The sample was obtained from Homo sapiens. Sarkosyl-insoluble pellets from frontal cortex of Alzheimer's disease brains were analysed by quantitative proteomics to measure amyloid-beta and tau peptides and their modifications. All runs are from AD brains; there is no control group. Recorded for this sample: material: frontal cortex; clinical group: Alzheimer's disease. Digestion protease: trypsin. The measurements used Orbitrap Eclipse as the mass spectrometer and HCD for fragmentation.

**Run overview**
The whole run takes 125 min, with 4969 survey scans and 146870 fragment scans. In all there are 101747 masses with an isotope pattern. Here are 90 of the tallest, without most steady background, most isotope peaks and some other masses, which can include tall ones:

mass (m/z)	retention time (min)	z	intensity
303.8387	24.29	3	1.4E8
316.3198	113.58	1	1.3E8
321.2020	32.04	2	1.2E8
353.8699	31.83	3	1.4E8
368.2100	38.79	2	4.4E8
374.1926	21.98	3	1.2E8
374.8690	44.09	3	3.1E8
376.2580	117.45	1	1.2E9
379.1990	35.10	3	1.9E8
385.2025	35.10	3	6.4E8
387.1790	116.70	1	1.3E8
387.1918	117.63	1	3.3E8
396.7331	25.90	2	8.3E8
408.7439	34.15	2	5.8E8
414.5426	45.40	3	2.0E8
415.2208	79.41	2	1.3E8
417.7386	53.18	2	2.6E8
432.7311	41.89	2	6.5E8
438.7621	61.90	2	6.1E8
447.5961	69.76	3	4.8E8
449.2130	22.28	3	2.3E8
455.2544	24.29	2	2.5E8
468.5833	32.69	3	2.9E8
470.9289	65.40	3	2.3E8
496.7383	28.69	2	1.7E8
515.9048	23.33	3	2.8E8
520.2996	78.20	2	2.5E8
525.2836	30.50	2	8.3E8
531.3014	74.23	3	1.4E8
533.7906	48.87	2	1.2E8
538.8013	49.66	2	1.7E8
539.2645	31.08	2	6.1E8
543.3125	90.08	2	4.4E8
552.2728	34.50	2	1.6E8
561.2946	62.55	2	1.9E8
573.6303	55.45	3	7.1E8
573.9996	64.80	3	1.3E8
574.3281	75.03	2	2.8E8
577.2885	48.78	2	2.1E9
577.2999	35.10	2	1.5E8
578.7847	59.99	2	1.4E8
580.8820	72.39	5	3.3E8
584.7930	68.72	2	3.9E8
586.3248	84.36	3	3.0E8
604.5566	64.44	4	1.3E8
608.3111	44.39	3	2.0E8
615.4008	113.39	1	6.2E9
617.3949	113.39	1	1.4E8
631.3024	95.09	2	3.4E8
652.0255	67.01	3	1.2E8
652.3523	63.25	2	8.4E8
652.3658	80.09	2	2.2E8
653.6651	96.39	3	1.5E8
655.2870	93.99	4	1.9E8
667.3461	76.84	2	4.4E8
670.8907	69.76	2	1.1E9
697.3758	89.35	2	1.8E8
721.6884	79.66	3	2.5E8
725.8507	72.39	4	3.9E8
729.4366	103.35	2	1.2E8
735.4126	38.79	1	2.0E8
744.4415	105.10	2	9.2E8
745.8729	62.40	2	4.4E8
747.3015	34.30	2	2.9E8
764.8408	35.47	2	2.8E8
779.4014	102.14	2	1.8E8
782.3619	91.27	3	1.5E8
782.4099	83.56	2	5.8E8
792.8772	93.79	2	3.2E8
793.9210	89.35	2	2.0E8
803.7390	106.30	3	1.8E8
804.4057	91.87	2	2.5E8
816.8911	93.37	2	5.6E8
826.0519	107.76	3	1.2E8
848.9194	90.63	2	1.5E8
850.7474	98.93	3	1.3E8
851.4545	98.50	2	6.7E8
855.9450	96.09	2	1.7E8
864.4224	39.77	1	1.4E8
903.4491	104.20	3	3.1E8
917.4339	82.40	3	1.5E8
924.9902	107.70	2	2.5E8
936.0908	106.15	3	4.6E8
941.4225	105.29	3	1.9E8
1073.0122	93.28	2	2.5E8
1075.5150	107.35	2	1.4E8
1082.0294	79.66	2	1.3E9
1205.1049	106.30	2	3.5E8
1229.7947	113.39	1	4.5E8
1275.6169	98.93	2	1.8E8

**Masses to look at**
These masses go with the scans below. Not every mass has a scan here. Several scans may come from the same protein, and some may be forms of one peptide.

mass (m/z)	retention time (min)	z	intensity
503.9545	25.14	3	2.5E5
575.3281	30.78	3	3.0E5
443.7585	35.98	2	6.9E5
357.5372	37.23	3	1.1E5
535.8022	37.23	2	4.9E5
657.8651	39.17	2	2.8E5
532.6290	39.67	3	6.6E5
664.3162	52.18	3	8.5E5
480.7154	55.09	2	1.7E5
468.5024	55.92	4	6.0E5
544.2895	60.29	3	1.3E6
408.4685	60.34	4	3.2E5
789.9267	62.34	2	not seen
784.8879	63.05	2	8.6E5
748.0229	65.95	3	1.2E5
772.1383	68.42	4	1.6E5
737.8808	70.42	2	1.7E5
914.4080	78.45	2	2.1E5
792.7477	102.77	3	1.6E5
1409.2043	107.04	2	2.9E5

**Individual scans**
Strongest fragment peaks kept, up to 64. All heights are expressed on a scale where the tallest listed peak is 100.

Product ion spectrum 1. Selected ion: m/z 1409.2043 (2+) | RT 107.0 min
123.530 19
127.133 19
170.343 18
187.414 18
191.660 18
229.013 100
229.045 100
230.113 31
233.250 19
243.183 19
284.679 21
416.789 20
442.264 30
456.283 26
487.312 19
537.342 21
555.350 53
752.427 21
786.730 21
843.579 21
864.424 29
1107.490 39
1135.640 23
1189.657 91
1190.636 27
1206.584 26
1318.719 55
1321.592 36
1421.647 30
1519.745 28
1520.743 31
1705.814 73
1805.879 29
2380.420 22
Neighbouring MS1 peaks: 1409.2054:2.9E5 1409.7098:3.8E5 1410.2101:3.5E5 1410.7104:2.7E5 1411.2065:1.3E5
Fragment ions: y7 = 864.424, y9 +NE = 1107.490, y10 +V = 1206.584, y11 +D = 1321.592, y13 +VV = 1519.745, y15 +GE = 1705.814, b5 = 442.264, b6 +L = 555.350, b6-H2O = 537.342, int. SAA = 230.113, y13 isotope = 1520.743
Match: VISAALLEDTVGEVVDVNEC[Carbamidomethyl]DLSIEK (very likely, 90%)

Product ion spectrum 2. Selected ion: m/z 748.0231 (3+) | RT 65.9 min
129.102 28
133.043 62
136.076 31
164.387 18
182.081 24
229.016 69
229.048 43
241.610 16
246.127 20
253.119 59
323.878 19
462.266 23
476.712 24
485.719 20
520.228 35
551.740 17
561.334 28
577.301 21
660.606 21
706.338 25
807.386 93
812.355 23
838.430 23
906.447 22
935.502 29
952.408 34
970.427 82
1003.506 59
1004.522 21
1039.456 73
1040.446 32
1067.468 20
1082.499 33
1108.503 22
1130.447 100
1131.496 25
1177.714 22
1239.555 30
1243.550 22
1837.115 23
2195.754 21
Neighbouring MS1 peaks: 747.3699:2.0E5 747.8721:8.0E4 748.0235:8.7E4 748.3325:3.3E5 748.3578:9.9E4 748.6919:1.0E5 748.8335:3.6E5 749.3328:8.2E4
Fragment ions: y5 = 577.301, y6 +E = 706.338, y7 +T = 807.386, y8 +V = 906.447, y9 +P = 1003.506, b4 = 462.266, b5 +V = 561.334, b11 = 1239.555, immonium Y = 136.076
Match: KGIYVMESDDTPVTESDLSR (very likely, 90%)

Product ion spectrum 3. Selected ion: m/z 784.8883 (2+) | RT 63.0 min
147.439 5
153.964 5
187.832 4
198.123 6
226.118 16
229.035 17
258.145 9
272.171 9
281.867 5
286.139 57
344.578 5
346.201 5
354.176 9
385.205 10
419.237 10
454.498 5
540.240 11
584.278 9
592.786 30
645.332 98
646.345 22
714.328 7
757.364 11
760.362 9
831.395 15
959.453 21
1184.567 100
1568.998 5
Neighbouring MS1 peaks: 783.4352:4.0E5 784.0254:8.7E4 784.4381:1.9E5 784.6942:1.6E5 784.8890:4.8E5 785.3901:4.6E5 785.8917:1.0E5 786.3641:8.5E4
Fragment ions: y2 +PR = 272.171, y3 +F = 419.237, y5 +PE = 645.332, y6 +D = 760.362, y7 +A = 831.395, y8 +Q = 959.453, y10 +PQ = 1184.567, y10++ = 592.786, b3 +ADV = 286.139, b4 +V = 385.205, y10-NH3++ = 584.278, a3 = 258.145, int. PQ-CO = 198.123, int. PQ = 226.118, int. PQQ = 354.176, int. PQQAD = 540.240
Match: ADVVPQQADPEFPR (near certain, 99%)

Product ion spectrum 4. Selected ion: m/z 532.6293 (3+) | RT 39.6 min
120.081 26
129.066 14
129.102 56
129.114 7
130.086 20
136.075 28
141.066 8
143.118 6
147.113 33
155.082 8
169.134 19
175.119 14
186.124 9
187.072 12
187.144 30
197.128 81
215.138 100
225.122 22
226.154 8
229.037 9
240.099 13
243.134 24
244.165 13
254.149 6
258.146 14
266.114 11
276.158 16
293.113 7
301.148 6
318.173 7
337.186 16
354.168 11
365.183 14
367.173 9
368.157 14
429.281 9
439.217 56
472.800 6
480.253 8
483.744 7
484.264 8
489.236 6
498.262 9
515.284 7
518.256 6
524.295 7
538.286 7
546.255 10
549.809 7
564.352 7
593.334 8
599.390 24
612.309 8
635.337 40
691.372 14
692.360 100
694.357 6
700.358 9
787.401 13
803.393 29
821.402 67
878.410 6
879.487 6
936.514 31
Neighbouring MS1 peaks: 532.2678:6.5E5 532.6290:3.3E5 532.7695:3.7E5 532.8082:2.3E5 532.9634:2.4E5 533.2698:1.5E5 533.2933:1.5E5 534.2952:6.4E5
Fragment ions: y1 +K = 147.113, y2 +P = 244.165, y4 +GK = 429.281, y6 +GL = 599.390, y10++ = 549.809, b4 = 498.262, y1-H2O = 129.102, y1-NH3 = 130.086, y2-H2O = 226.154, y9-H2O++ = 484.264, b2-NH3 = 240.099, b3-H2O = 367.173, b3-NH3 = 368.157, b4-H2O = 480.253, b5-H2O = 593.334
Match: QQQILEEQGLGKPK (very likely, 90%)

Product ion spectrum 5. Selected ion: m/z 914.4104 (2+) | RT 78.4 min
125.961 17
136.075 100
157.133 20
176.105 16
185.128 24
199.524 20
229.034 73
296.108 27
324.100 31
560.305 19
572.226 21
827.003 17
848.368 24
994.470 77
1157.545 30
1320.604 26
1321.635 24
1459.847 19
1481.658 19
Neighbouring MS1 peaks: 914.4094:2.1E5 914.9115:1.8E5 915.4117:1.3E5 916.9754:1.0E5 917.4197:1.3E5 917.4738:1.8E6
Fragment ions: y8 = 994.470, y9 +Y = 1157.545, y10 +Y = 1320.604, b2 +AL = 185.128, a2 = 157.133, int. YC[Carbamidomethyl]-CO = 296.108, int. YC[Carbamidomethyl] = 324.100, immonium Y = 136.075
Match: ALYC[Carbamidomethyl]YYPDTEEIYK (very likely, 90%)

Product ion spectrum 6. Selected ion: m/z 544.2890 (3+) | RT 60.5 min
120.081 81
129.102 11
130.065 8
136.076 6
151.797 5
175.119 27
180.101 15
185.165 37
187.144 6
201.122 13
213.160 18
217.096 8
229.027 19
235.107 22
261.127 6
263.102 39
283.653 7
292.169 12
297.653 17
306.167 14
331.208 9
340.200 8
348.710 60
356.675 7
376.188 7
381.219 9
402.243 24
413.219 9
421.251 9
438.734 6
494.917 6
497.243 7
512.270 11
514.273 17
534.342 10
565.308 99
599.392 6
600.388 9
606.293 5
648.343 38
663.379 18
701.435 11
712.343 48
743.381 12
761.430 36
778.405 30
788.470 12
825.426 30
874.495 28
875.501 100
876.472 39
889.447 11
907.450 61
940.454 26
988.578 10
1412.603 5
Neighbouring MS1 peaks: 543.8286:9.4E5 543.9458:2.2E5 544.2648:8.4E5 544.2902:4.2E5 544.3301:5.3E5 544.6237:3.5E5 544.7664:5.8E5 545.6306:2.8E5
Fragment ions: y1 +R = 175.119, y3 +VF = 421.251, y4 +L = 534.342, y5 +E = 663.379, y6 +D = 778.405, y7 +E = 907.450, b4 = 514.273, b5++ +P = 306.167, y7-H2O = 889.447, b4-NH3 = 497.243, b5-NH3++ = 297.653, immonium F = 120.081
Match: RKDNPIEDELVFR (near certain, 99%)

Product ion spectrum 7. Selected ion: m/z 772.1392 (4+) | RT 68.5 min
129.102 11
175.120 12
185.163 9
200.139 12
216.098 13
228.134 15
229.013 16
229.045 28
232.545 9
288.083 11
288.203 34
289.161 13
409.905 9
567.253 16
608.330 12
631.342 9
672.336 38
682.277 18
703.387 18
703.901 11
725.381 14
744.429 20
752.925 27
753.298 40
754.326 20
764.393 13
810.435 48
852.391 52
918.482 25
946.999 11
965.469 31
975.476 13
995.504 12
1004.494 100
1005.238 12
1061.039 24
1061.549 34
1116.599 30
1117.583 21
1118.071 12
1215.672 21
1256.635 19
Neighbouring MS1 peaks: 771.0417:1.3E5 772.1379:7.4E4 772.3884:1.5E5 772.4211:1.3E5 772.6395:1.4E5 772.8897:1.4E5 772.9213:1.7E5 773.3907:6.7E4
Fragment ions: y1 +R = 175.120, y2 +N = 289.161, y4 +YD = 567.253, y5 +D = 682.277, y7 +VA = 852.391, y8 +I = 965.469, b14++ = 703.387, b15++ +V = 752.925, b16++ +D = 810.435, b18++ +TN[Deamidated] = 918.482, b19++ +G = 946.999, b20++ +D = 1004.494, b21++ +I = 1061.039, b22++ +I = 1117.583, b20-H2O++ = 995.504, int. GVA = 228.134, int. N[Deamidated]GD = 288.083, b21++ isotope = 1061.549
Match: GRSPGQLQRPTGVAVDTN[Deamidated]GDIIVADYDNR (very likely, 85%); alternatively something else (long shot, 15%)

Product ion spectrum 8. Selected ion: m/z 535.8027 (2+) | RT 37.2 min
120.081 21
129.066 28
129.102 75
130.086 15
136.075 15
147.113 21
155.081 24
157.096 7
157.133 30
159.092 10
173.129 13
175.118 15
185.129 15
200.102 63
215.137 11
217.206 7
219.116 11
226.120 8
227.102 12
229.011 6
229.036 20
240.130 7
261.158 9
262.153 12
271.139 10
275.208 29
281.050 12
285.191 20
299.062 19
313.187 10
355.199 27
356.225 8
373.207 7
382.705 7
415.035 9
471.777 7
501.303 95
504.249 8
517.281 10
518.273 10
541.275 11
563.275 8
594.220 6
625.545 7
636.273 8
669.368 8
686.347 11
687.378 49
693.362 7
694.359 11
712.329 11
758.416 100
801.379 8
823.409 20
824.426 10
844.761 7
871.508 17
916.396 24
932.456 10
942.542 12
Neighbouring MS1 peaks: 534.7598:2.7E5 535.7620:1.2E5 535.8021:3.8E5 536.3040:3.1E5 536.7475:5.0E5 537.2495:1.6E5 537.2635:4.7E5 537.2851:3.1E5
Fragment ions: y1 +K = 147.113, y2 +K = 275.208, y4 +PE = 501.303, y5 +W = 687.378, y6 +A = 758.416, y7 +I = 871.508, y8 +A = 942.542, y8++ = 471.777, b2 +GA = 129.066, b3 +A = 200.102, b4 +I = 313.187, y1-H2O = 129.102, y1-NH3 = 130.086, y5-H2O = 669.368, a4 = 285.191, int. AI-CO = 157.133, int. AI = 185.129, int. PE = 227.102, int. PEK = 355.199, int. WPEK = 541.275, immonium W = 159.092
Match: GAAIAWPEKK (near certain, 99%)

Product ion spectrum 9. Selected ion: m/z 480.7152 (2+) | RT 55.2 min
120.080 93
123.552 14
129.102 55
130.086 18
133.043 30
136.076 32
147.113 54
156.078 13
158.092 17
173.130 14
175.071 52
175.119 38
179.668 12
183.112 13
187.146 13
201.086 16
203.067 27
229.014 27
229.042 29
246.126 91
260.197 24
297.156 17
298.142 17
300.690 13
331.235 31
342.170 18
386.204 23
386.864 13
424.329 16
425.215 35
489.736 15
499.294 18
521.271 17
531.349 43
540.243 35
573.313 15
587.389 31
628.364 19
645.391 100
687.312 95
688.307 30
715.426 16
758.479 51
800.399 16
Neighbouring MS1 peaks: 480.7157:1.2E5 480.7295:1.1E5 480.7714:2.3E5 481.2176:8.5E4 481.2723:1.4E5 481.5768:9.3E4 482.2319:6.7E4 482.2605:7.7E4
Fragment ions: y1 +R = 175.119, y3 +SY = 425.215, y4 +D = 540.243, y5 +F = 687.312, y6 +L = 800.399, y1-NH3 = 158.092, a1 = 133.043, a2 = 246.126, immonium F = 120.080, immonium Y = 136.076
Match: C[Carbamidomethyl]LFDSYR (near certain, 98%)
Looks chimeric with: DSLNSIALK/2 at m/z 480.77, with y1 = 147.113, b2 = 203.067, y2 = 260.197, y3 = 331.235, y5 = 531.349, y6 = 645.391, y7 = 758.479

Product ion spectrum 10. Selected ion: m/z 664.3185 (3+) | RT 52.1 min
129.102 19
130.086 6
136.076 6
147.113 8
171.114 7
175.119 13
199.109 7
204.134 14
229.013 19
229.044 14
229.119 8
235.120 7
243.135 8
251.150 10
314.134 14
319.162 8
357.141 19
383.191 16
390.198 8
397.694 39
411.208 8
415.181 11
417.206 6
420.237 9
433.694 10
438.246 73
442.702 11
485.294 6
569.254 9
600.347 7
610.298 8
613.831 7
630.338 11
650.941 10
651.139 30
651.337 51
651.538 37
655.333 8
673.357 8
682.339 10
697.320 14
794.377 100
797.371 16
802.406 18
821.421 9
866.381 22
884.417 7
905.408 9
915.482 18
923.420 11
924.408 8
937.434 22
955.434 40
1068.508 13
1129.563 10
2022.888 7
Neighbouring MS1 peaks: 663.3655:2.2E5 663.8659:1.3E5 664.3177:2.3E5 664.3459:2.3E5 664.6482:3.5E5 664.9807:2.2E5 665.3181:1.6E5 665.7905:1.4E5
Fragment ions: y1 +K = 147.113, y2 +G = 204.134, y4 +PH = 438.246, y6 +GD = 610.298, y7 +S = 697.320, y8 +P = 794.377, y8++ = 397.694, y9 +E = 923.420, b2 +TP = 199.109, b4 +TD = 415.181, b6 +PG = 569.254, b7 +L = 682.339, b8 +D = 797.371, b10 +SA = 955.434, b11 +L = 1068.508, y1-H2O = 129.102, y1-NH3 = 130.086, y4-H2O = 420.237, y9-H2O = 905.408, b9-H2O = 866.381, b10-H2O = 937.434, a2 = 171.114, int. LD = 229.119, int. PH = 235.120, int. LE = 243.135, int. PTD = 314.134, int. PSGD = 357.141, int. DPGL = 383.191
Match: TPTDPGLDSALEPSGDPHGK (very likely, 95%)

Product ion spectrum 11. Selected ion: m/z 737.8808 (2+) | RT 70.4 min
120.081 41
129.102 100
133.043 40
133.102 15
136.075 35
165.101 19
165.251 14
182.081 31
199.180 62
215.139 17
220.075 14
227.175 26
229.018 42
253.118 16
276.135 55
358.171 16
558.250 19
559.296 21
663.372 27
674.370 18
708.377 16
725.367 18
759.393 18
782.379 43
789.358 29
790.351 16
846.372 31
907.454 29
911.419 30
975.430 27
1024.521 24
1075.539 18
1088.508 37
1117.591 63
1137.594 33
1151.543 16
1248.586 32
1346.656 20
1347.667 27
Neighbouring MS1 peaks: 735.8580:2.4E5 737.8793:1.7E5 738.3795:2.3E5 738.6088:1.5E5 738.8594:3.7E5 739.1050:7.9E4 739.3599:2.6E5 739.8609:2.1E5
Compared with scan 6, the neutral mass is about 156.10 Da lighter. The peaks in common include scan 6's y5 and y7. Shifted by that mass: that scan's b4 to 358.171 (b3 here).
Fragment ions: y5 = 663.372, y7 +ED = 907.454, y9 +PI = 1117.591, y9++ = 559.296, y11 +DN = 1346.656, b3 +KDN = 358.171, immonium F = 120.081, y11 isotope = 1347.667
Match: KDNPIEDELVFR (very likely, 90%)

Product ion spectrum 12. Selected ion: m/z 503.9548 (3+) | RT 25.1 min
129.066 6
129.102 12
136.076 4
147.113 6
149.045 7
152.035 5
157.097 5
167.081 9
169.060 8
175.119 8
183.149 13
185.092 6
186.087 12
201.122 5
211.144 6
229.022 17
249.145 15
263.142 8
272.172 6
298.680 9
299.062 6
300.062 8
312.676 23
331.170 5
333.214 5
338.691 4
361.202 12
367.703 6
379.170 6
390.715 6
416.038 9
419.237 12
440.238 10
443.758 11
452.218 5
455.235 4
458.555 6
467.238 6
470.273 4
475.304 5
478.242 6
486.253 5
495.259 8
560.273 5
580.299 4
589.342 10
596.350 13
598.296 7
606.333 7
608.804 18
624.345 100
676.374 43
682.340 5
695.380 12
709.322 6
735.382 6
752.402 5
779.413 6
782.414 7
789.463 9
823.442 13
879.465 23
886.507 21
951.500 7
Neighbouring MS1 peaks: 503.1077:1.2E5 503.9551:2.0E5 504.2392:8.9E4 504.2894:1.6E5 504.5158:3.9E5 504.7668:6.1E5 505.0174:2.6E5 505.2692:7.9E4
Fragment ions: y1 +R = 175.119, y4 +ATK = 475.304, y5 +N = 589.342, y6 +S = 676.374, y6++ = 338.691, y7 +I = 789.463, y8 +P = 886.507, y8++ = 443.758, b3 +SSR = 331.170, b5++ +PP = 263.142, b6 +V = 624.345, b6++ = 312.676, b7++ +P = 361.202, b6-H2O = 606.333, a6 = 596.350
Match: SSRPPVPISNATKR (near certain, 99%)
Looks chimeric with: GQQQRPLEAQPSAPGHSVK/4 at m/z 504.52, with y1 = 147.113, b2 = 186.087, y3 = 333.214, y4 = 470.273, y7 = 695.380, y8 = 782.414, y9 = 879.465

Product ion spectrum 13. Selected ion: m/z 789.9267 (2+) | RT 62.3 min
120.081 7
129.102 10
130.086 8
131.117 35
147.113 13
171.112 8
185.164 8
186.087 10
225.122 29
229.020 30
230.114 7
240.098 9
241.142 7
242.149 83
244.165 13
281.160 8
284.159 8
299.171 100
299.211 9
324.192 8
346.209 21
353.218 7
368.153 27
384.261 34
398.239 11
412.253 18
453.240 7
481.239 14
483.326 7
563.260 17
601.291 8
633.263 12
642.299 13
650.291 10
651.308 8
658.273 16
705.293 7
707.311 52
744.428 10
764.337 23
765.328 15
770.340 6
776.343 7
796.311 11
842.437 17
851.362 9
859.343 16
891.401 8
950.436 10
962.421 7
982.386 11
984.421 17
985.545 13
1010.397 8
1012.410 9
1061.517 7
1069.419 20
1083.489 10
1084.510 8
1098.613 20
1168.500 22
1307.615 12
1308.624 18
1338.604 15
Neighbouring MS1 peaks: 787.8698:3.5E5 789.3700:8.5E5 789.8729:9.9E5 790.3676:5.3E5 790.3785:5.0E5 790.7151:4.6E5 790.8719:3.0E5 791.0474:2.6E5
Compared with scan 4, the neutral mass is about 17.03 Da lighter. Recurring here: scan 4's y1 and y2. Moved by the same mass: scan 4's b4 to 481.239.
Fragment ions: y1 +K = 147.113, y2 +P = 244.165, y10 = 1098.613, b2 +[Gln->pyro-Glu]-QQ = 240.098, b3 +Q = 368.153, b4 +I = 481.239, y1-H2O = 129.102, y1-NH3 = 130.086, y4-NH3 = 412.253
Match: [Gln->pyro-Glu]-QQQILEEQGLGKPK (very likely, 90%)

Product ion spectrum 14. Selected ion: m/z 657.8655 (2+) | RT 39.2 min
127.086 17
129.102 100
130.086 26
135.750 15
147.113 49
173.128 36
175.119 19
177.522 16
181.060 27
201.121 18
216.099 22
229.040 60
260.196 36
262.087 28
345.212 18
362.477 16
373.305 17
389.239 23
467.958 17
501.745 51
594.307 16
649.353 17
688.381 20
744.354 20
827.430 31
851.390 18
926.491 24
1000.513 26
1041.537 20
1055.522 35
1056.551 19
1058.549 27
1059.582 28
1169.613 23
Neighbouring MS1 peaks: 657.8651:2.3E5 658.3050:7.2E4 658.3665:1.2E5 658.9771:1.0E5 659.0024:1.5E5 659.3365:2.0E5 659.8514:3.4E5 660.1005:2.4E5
Fragment ions: y1 +K = 147.113, y2 +L = 260.196, y3 +E = 389.239, y6 +AEV = 688.381, b7 = 827.430, b8 +V = 926.491, b9 +E = 1055.522, y1-H2O = 129.102, y1-NH3 = 130.086, y9-NH3 = 1041.537, y10-NH3 = 1169.613, prec-NH3++ = 649.353
Match: KQQLEAEVELK (near certain, 99%)

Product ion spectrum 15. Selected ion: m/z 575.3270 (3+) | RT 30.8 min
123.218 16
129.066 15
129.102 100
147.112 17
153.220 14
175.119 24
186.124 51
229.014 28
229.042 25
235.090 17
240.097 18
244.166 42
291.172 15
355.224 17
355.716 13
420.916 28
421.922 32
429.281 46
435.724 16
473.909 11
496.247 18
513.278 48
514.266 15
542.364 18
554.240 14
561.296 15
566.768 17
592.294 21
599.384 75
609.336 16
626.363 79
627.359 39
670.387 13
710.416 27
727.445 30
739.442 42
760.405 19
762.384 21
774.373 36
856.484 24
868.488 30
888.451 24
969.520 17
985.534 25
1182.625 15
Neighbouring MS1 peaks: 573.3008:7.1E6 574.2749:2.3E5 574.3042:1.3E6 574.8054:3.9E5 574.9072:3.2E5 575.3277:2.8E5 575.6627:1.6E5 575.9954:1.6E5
Against scan 4, the neutral mass is about 128.09 Da heavier. Recurring here: that scan's y1, y2, y4 and y6. Shifted by that mass: that scan's b4 to 626.363 (b5 here).
Fragment ions: y1 +K = 147.112, y2 +P = 244.166, y4 +GK = 429.281, y5 +L = 542.364, y6 +G = 599.384, y7 +Q = 727.445, y8 +E = 856.484, y9 +E = 985.534, y12++ +QIL = 670.387, b4 = 513.278, b5 +I = 626.363, b6 +L = 739.442, b7 +E = 868.488, b10 +EQG = 1182.625, y1-H2O = 129.102, y7-NH3 = 710.416, y7-NH3++ = 355.716, b4-NH3 = 496.247, b5-NH3 = 609.336, int. GK = 186.124
Match: KQQQILEEQGLGKPK (near certain, 99%)

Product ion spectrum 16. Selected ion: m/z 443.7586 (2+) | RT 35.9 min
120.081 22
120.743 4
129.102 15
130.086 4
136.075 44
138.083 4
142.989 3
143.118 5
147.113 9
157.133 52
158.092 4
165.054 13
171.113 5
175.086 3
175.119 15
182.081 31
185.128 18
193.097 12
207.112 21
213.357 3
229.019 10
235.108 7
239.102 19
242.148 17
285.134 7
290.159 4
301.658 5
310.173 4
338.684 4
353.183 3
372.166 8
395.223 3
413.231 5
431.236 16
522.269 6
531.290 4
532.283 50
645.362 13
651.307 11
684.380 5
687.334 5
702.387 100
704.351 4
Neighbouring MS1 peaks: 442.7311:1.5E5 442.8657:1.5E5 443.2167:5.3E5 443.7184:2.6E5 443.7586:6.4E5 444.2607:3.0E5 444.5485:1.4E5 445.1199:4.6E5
Fragment ions: y1 +R = 175.119, y4 +ANA = 431.236, y5 +T = 532.283, y6 +L = 645.362, y7 +G = 702.387, b2 +AL = 185.128, b3 +G = 242.148, y1-NH3 = 158.092, y7-H2O = 684.380, a2 = 157.133, int. LG-CO = 143.118, int. LG = 171.113
Match: ALGLTANAR (near certain, 99%)

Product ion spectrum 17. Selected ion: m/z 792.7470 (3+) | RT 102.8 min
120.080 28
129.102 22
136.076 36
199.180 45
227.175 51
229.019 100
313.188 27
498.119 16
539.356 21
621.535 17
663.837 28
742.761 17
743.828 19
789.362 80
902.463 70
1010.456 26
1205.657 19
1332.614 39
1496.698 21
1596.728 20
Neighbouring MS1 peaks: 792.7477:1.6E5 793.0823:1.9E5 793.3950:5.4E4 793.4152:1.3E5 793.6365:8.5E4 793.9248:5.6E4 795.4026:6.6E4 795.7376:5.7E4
Fragment ions: y7 = 789.362, y8 +L = 902.463, y12 = 1332.614, y14 +TY = 1596.728, b2 +LL = 227.175, b5 +LQA = 539.356, y1-H2O = 129.102, a2 = 199.180, int. LQA = 313.188, immonium Y = 136.076
Match: LLLQALQTYSDDILSSETHTK (very likely, 90%)

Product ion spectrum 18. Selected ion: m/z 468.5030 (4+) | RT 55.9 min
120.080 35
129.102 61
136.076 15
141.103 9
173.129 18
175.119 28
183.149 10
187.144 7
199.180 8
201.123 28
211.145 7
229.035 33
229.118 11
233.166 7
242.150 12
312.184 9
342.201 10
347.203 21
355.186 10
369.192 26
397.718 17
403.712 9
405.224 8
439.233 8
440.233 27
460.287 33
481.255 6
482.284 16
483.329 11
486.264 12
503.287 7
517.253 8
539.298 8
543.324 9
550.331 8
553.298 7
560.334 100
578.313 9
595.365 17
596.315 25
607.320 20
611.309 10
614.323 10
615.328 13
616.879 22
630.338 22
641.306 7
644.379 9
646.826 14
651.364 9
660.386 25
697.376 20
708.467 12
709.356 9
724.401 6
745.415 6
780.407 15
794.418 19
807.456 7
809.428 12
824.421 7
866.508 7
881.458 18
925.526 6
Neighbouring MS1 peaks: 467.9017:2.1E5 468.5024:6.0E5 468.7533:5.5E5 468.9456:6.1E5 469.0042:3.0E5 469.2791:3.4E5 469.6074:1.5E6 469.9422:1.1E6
Fragment ions: y1 +R = 175.119, y3 +GH = 369.192, y4 +A = 440.233, y5 +V = 539.298, y6 +G = 596.315, y7 +T = 697.376, y8 +P = 794.418, y8++ = 397.718, y9 +S = 881.458, b4 = 405.224, b6 +FV = 651.364, b7 +E = 780.407, b8++ +P = 439.233, a2 = 141.103, int. PVHF = 481.255, int. PLSPTG = 553.298, immonium F = 120.080
Match: APVHFVEPLSPTGVAGHR (near certain, 99%)
Looks chimeric with: LKGAILTTM[Oxidation]LATR/3 at m/z 468.94, with y3 = 347.203, y4 = 460.287, b5 = 483.329, y5 = 607.320

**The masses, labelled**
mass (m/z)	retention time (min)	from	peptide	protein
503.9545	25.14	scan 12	SSRPPVPISNATKR	CAMSAP1
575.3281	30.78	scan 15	KQQQILEEQGLGKPK	CAMSAP1
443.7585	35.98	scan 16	ALGLTANAR	CAMSAP1
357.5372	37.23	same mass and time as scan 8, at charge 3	GAAIAWPEKK	CAMSAP1
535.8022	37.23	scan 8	GAAIAWPEKK	CAMSAP1
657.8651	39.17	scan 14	KQQLEAEVELK	CAMSAP1
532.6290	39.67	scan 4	QQQILEEQGLGKPK	CAMSAP1
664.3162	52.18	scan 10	TPTDPGLDSALEPSGDPHGK	CAMSAP1
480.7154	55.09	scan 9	C[Carbamidomethyl]LFDSYR	CAMSAP1
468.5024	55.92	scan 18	APVHFVEPLSPTGVAGHR	CAMSAP1
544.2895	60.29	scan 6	RKDNPIEDELVFR	TRIM3
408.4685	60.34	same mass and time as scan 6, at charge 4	RKDNPIEDELVFR	TRIM3
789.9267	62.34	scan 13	[Gln->pyro-Glu]-QQQILEEQGLGKPK	CAMSAP1
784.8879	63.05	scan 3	ADVVPQQADPEFPR	CAMSAP1
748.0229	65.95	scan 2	KGIYVMESDDTPVTESDLSR	CAMSAP1
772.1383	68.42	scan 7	GRSPGQLQRPTGVAVDTN[Deamidated]GDIIVADYDNR	TRIM3
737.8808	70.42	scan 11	KDNPIEDELVFR	TRIM3
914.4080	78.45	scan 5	ALYC[Carbamidomethyl]YYPDTEEIYK	CAMSAP1
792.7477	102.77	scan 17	LLLQALQTYSDDILSSETHTK	LMO7
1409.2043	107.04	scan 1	VISAALLEDTVGEVVDVNEC[Carbamidomethyl]DLSIEK	CAMSAP1

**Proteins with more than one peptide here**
- Scans 1, 2, 3, 4, 5, 8, 9, 10, 12, 13, 14, 15, 16 and 18: 13 peptides of Calmodulin-regulated spectrin-associated protein 1 (CAMSAP1, Q5T5Y3). These scans cover residues 117-136, 357-370, 456-465, 548-561, 566-574, 1001-1026, 1071-1088, 1144-1170, 1305-1315, 1348-1362 and 1525-1538 of its 1602 residues.
- Scans 6, 7 and 11: 3 peptides of Tripartite motif-containing protein 3 (TRIM3, O75382). These scans cover residues 463-475 and 527-555 of its 744 residues.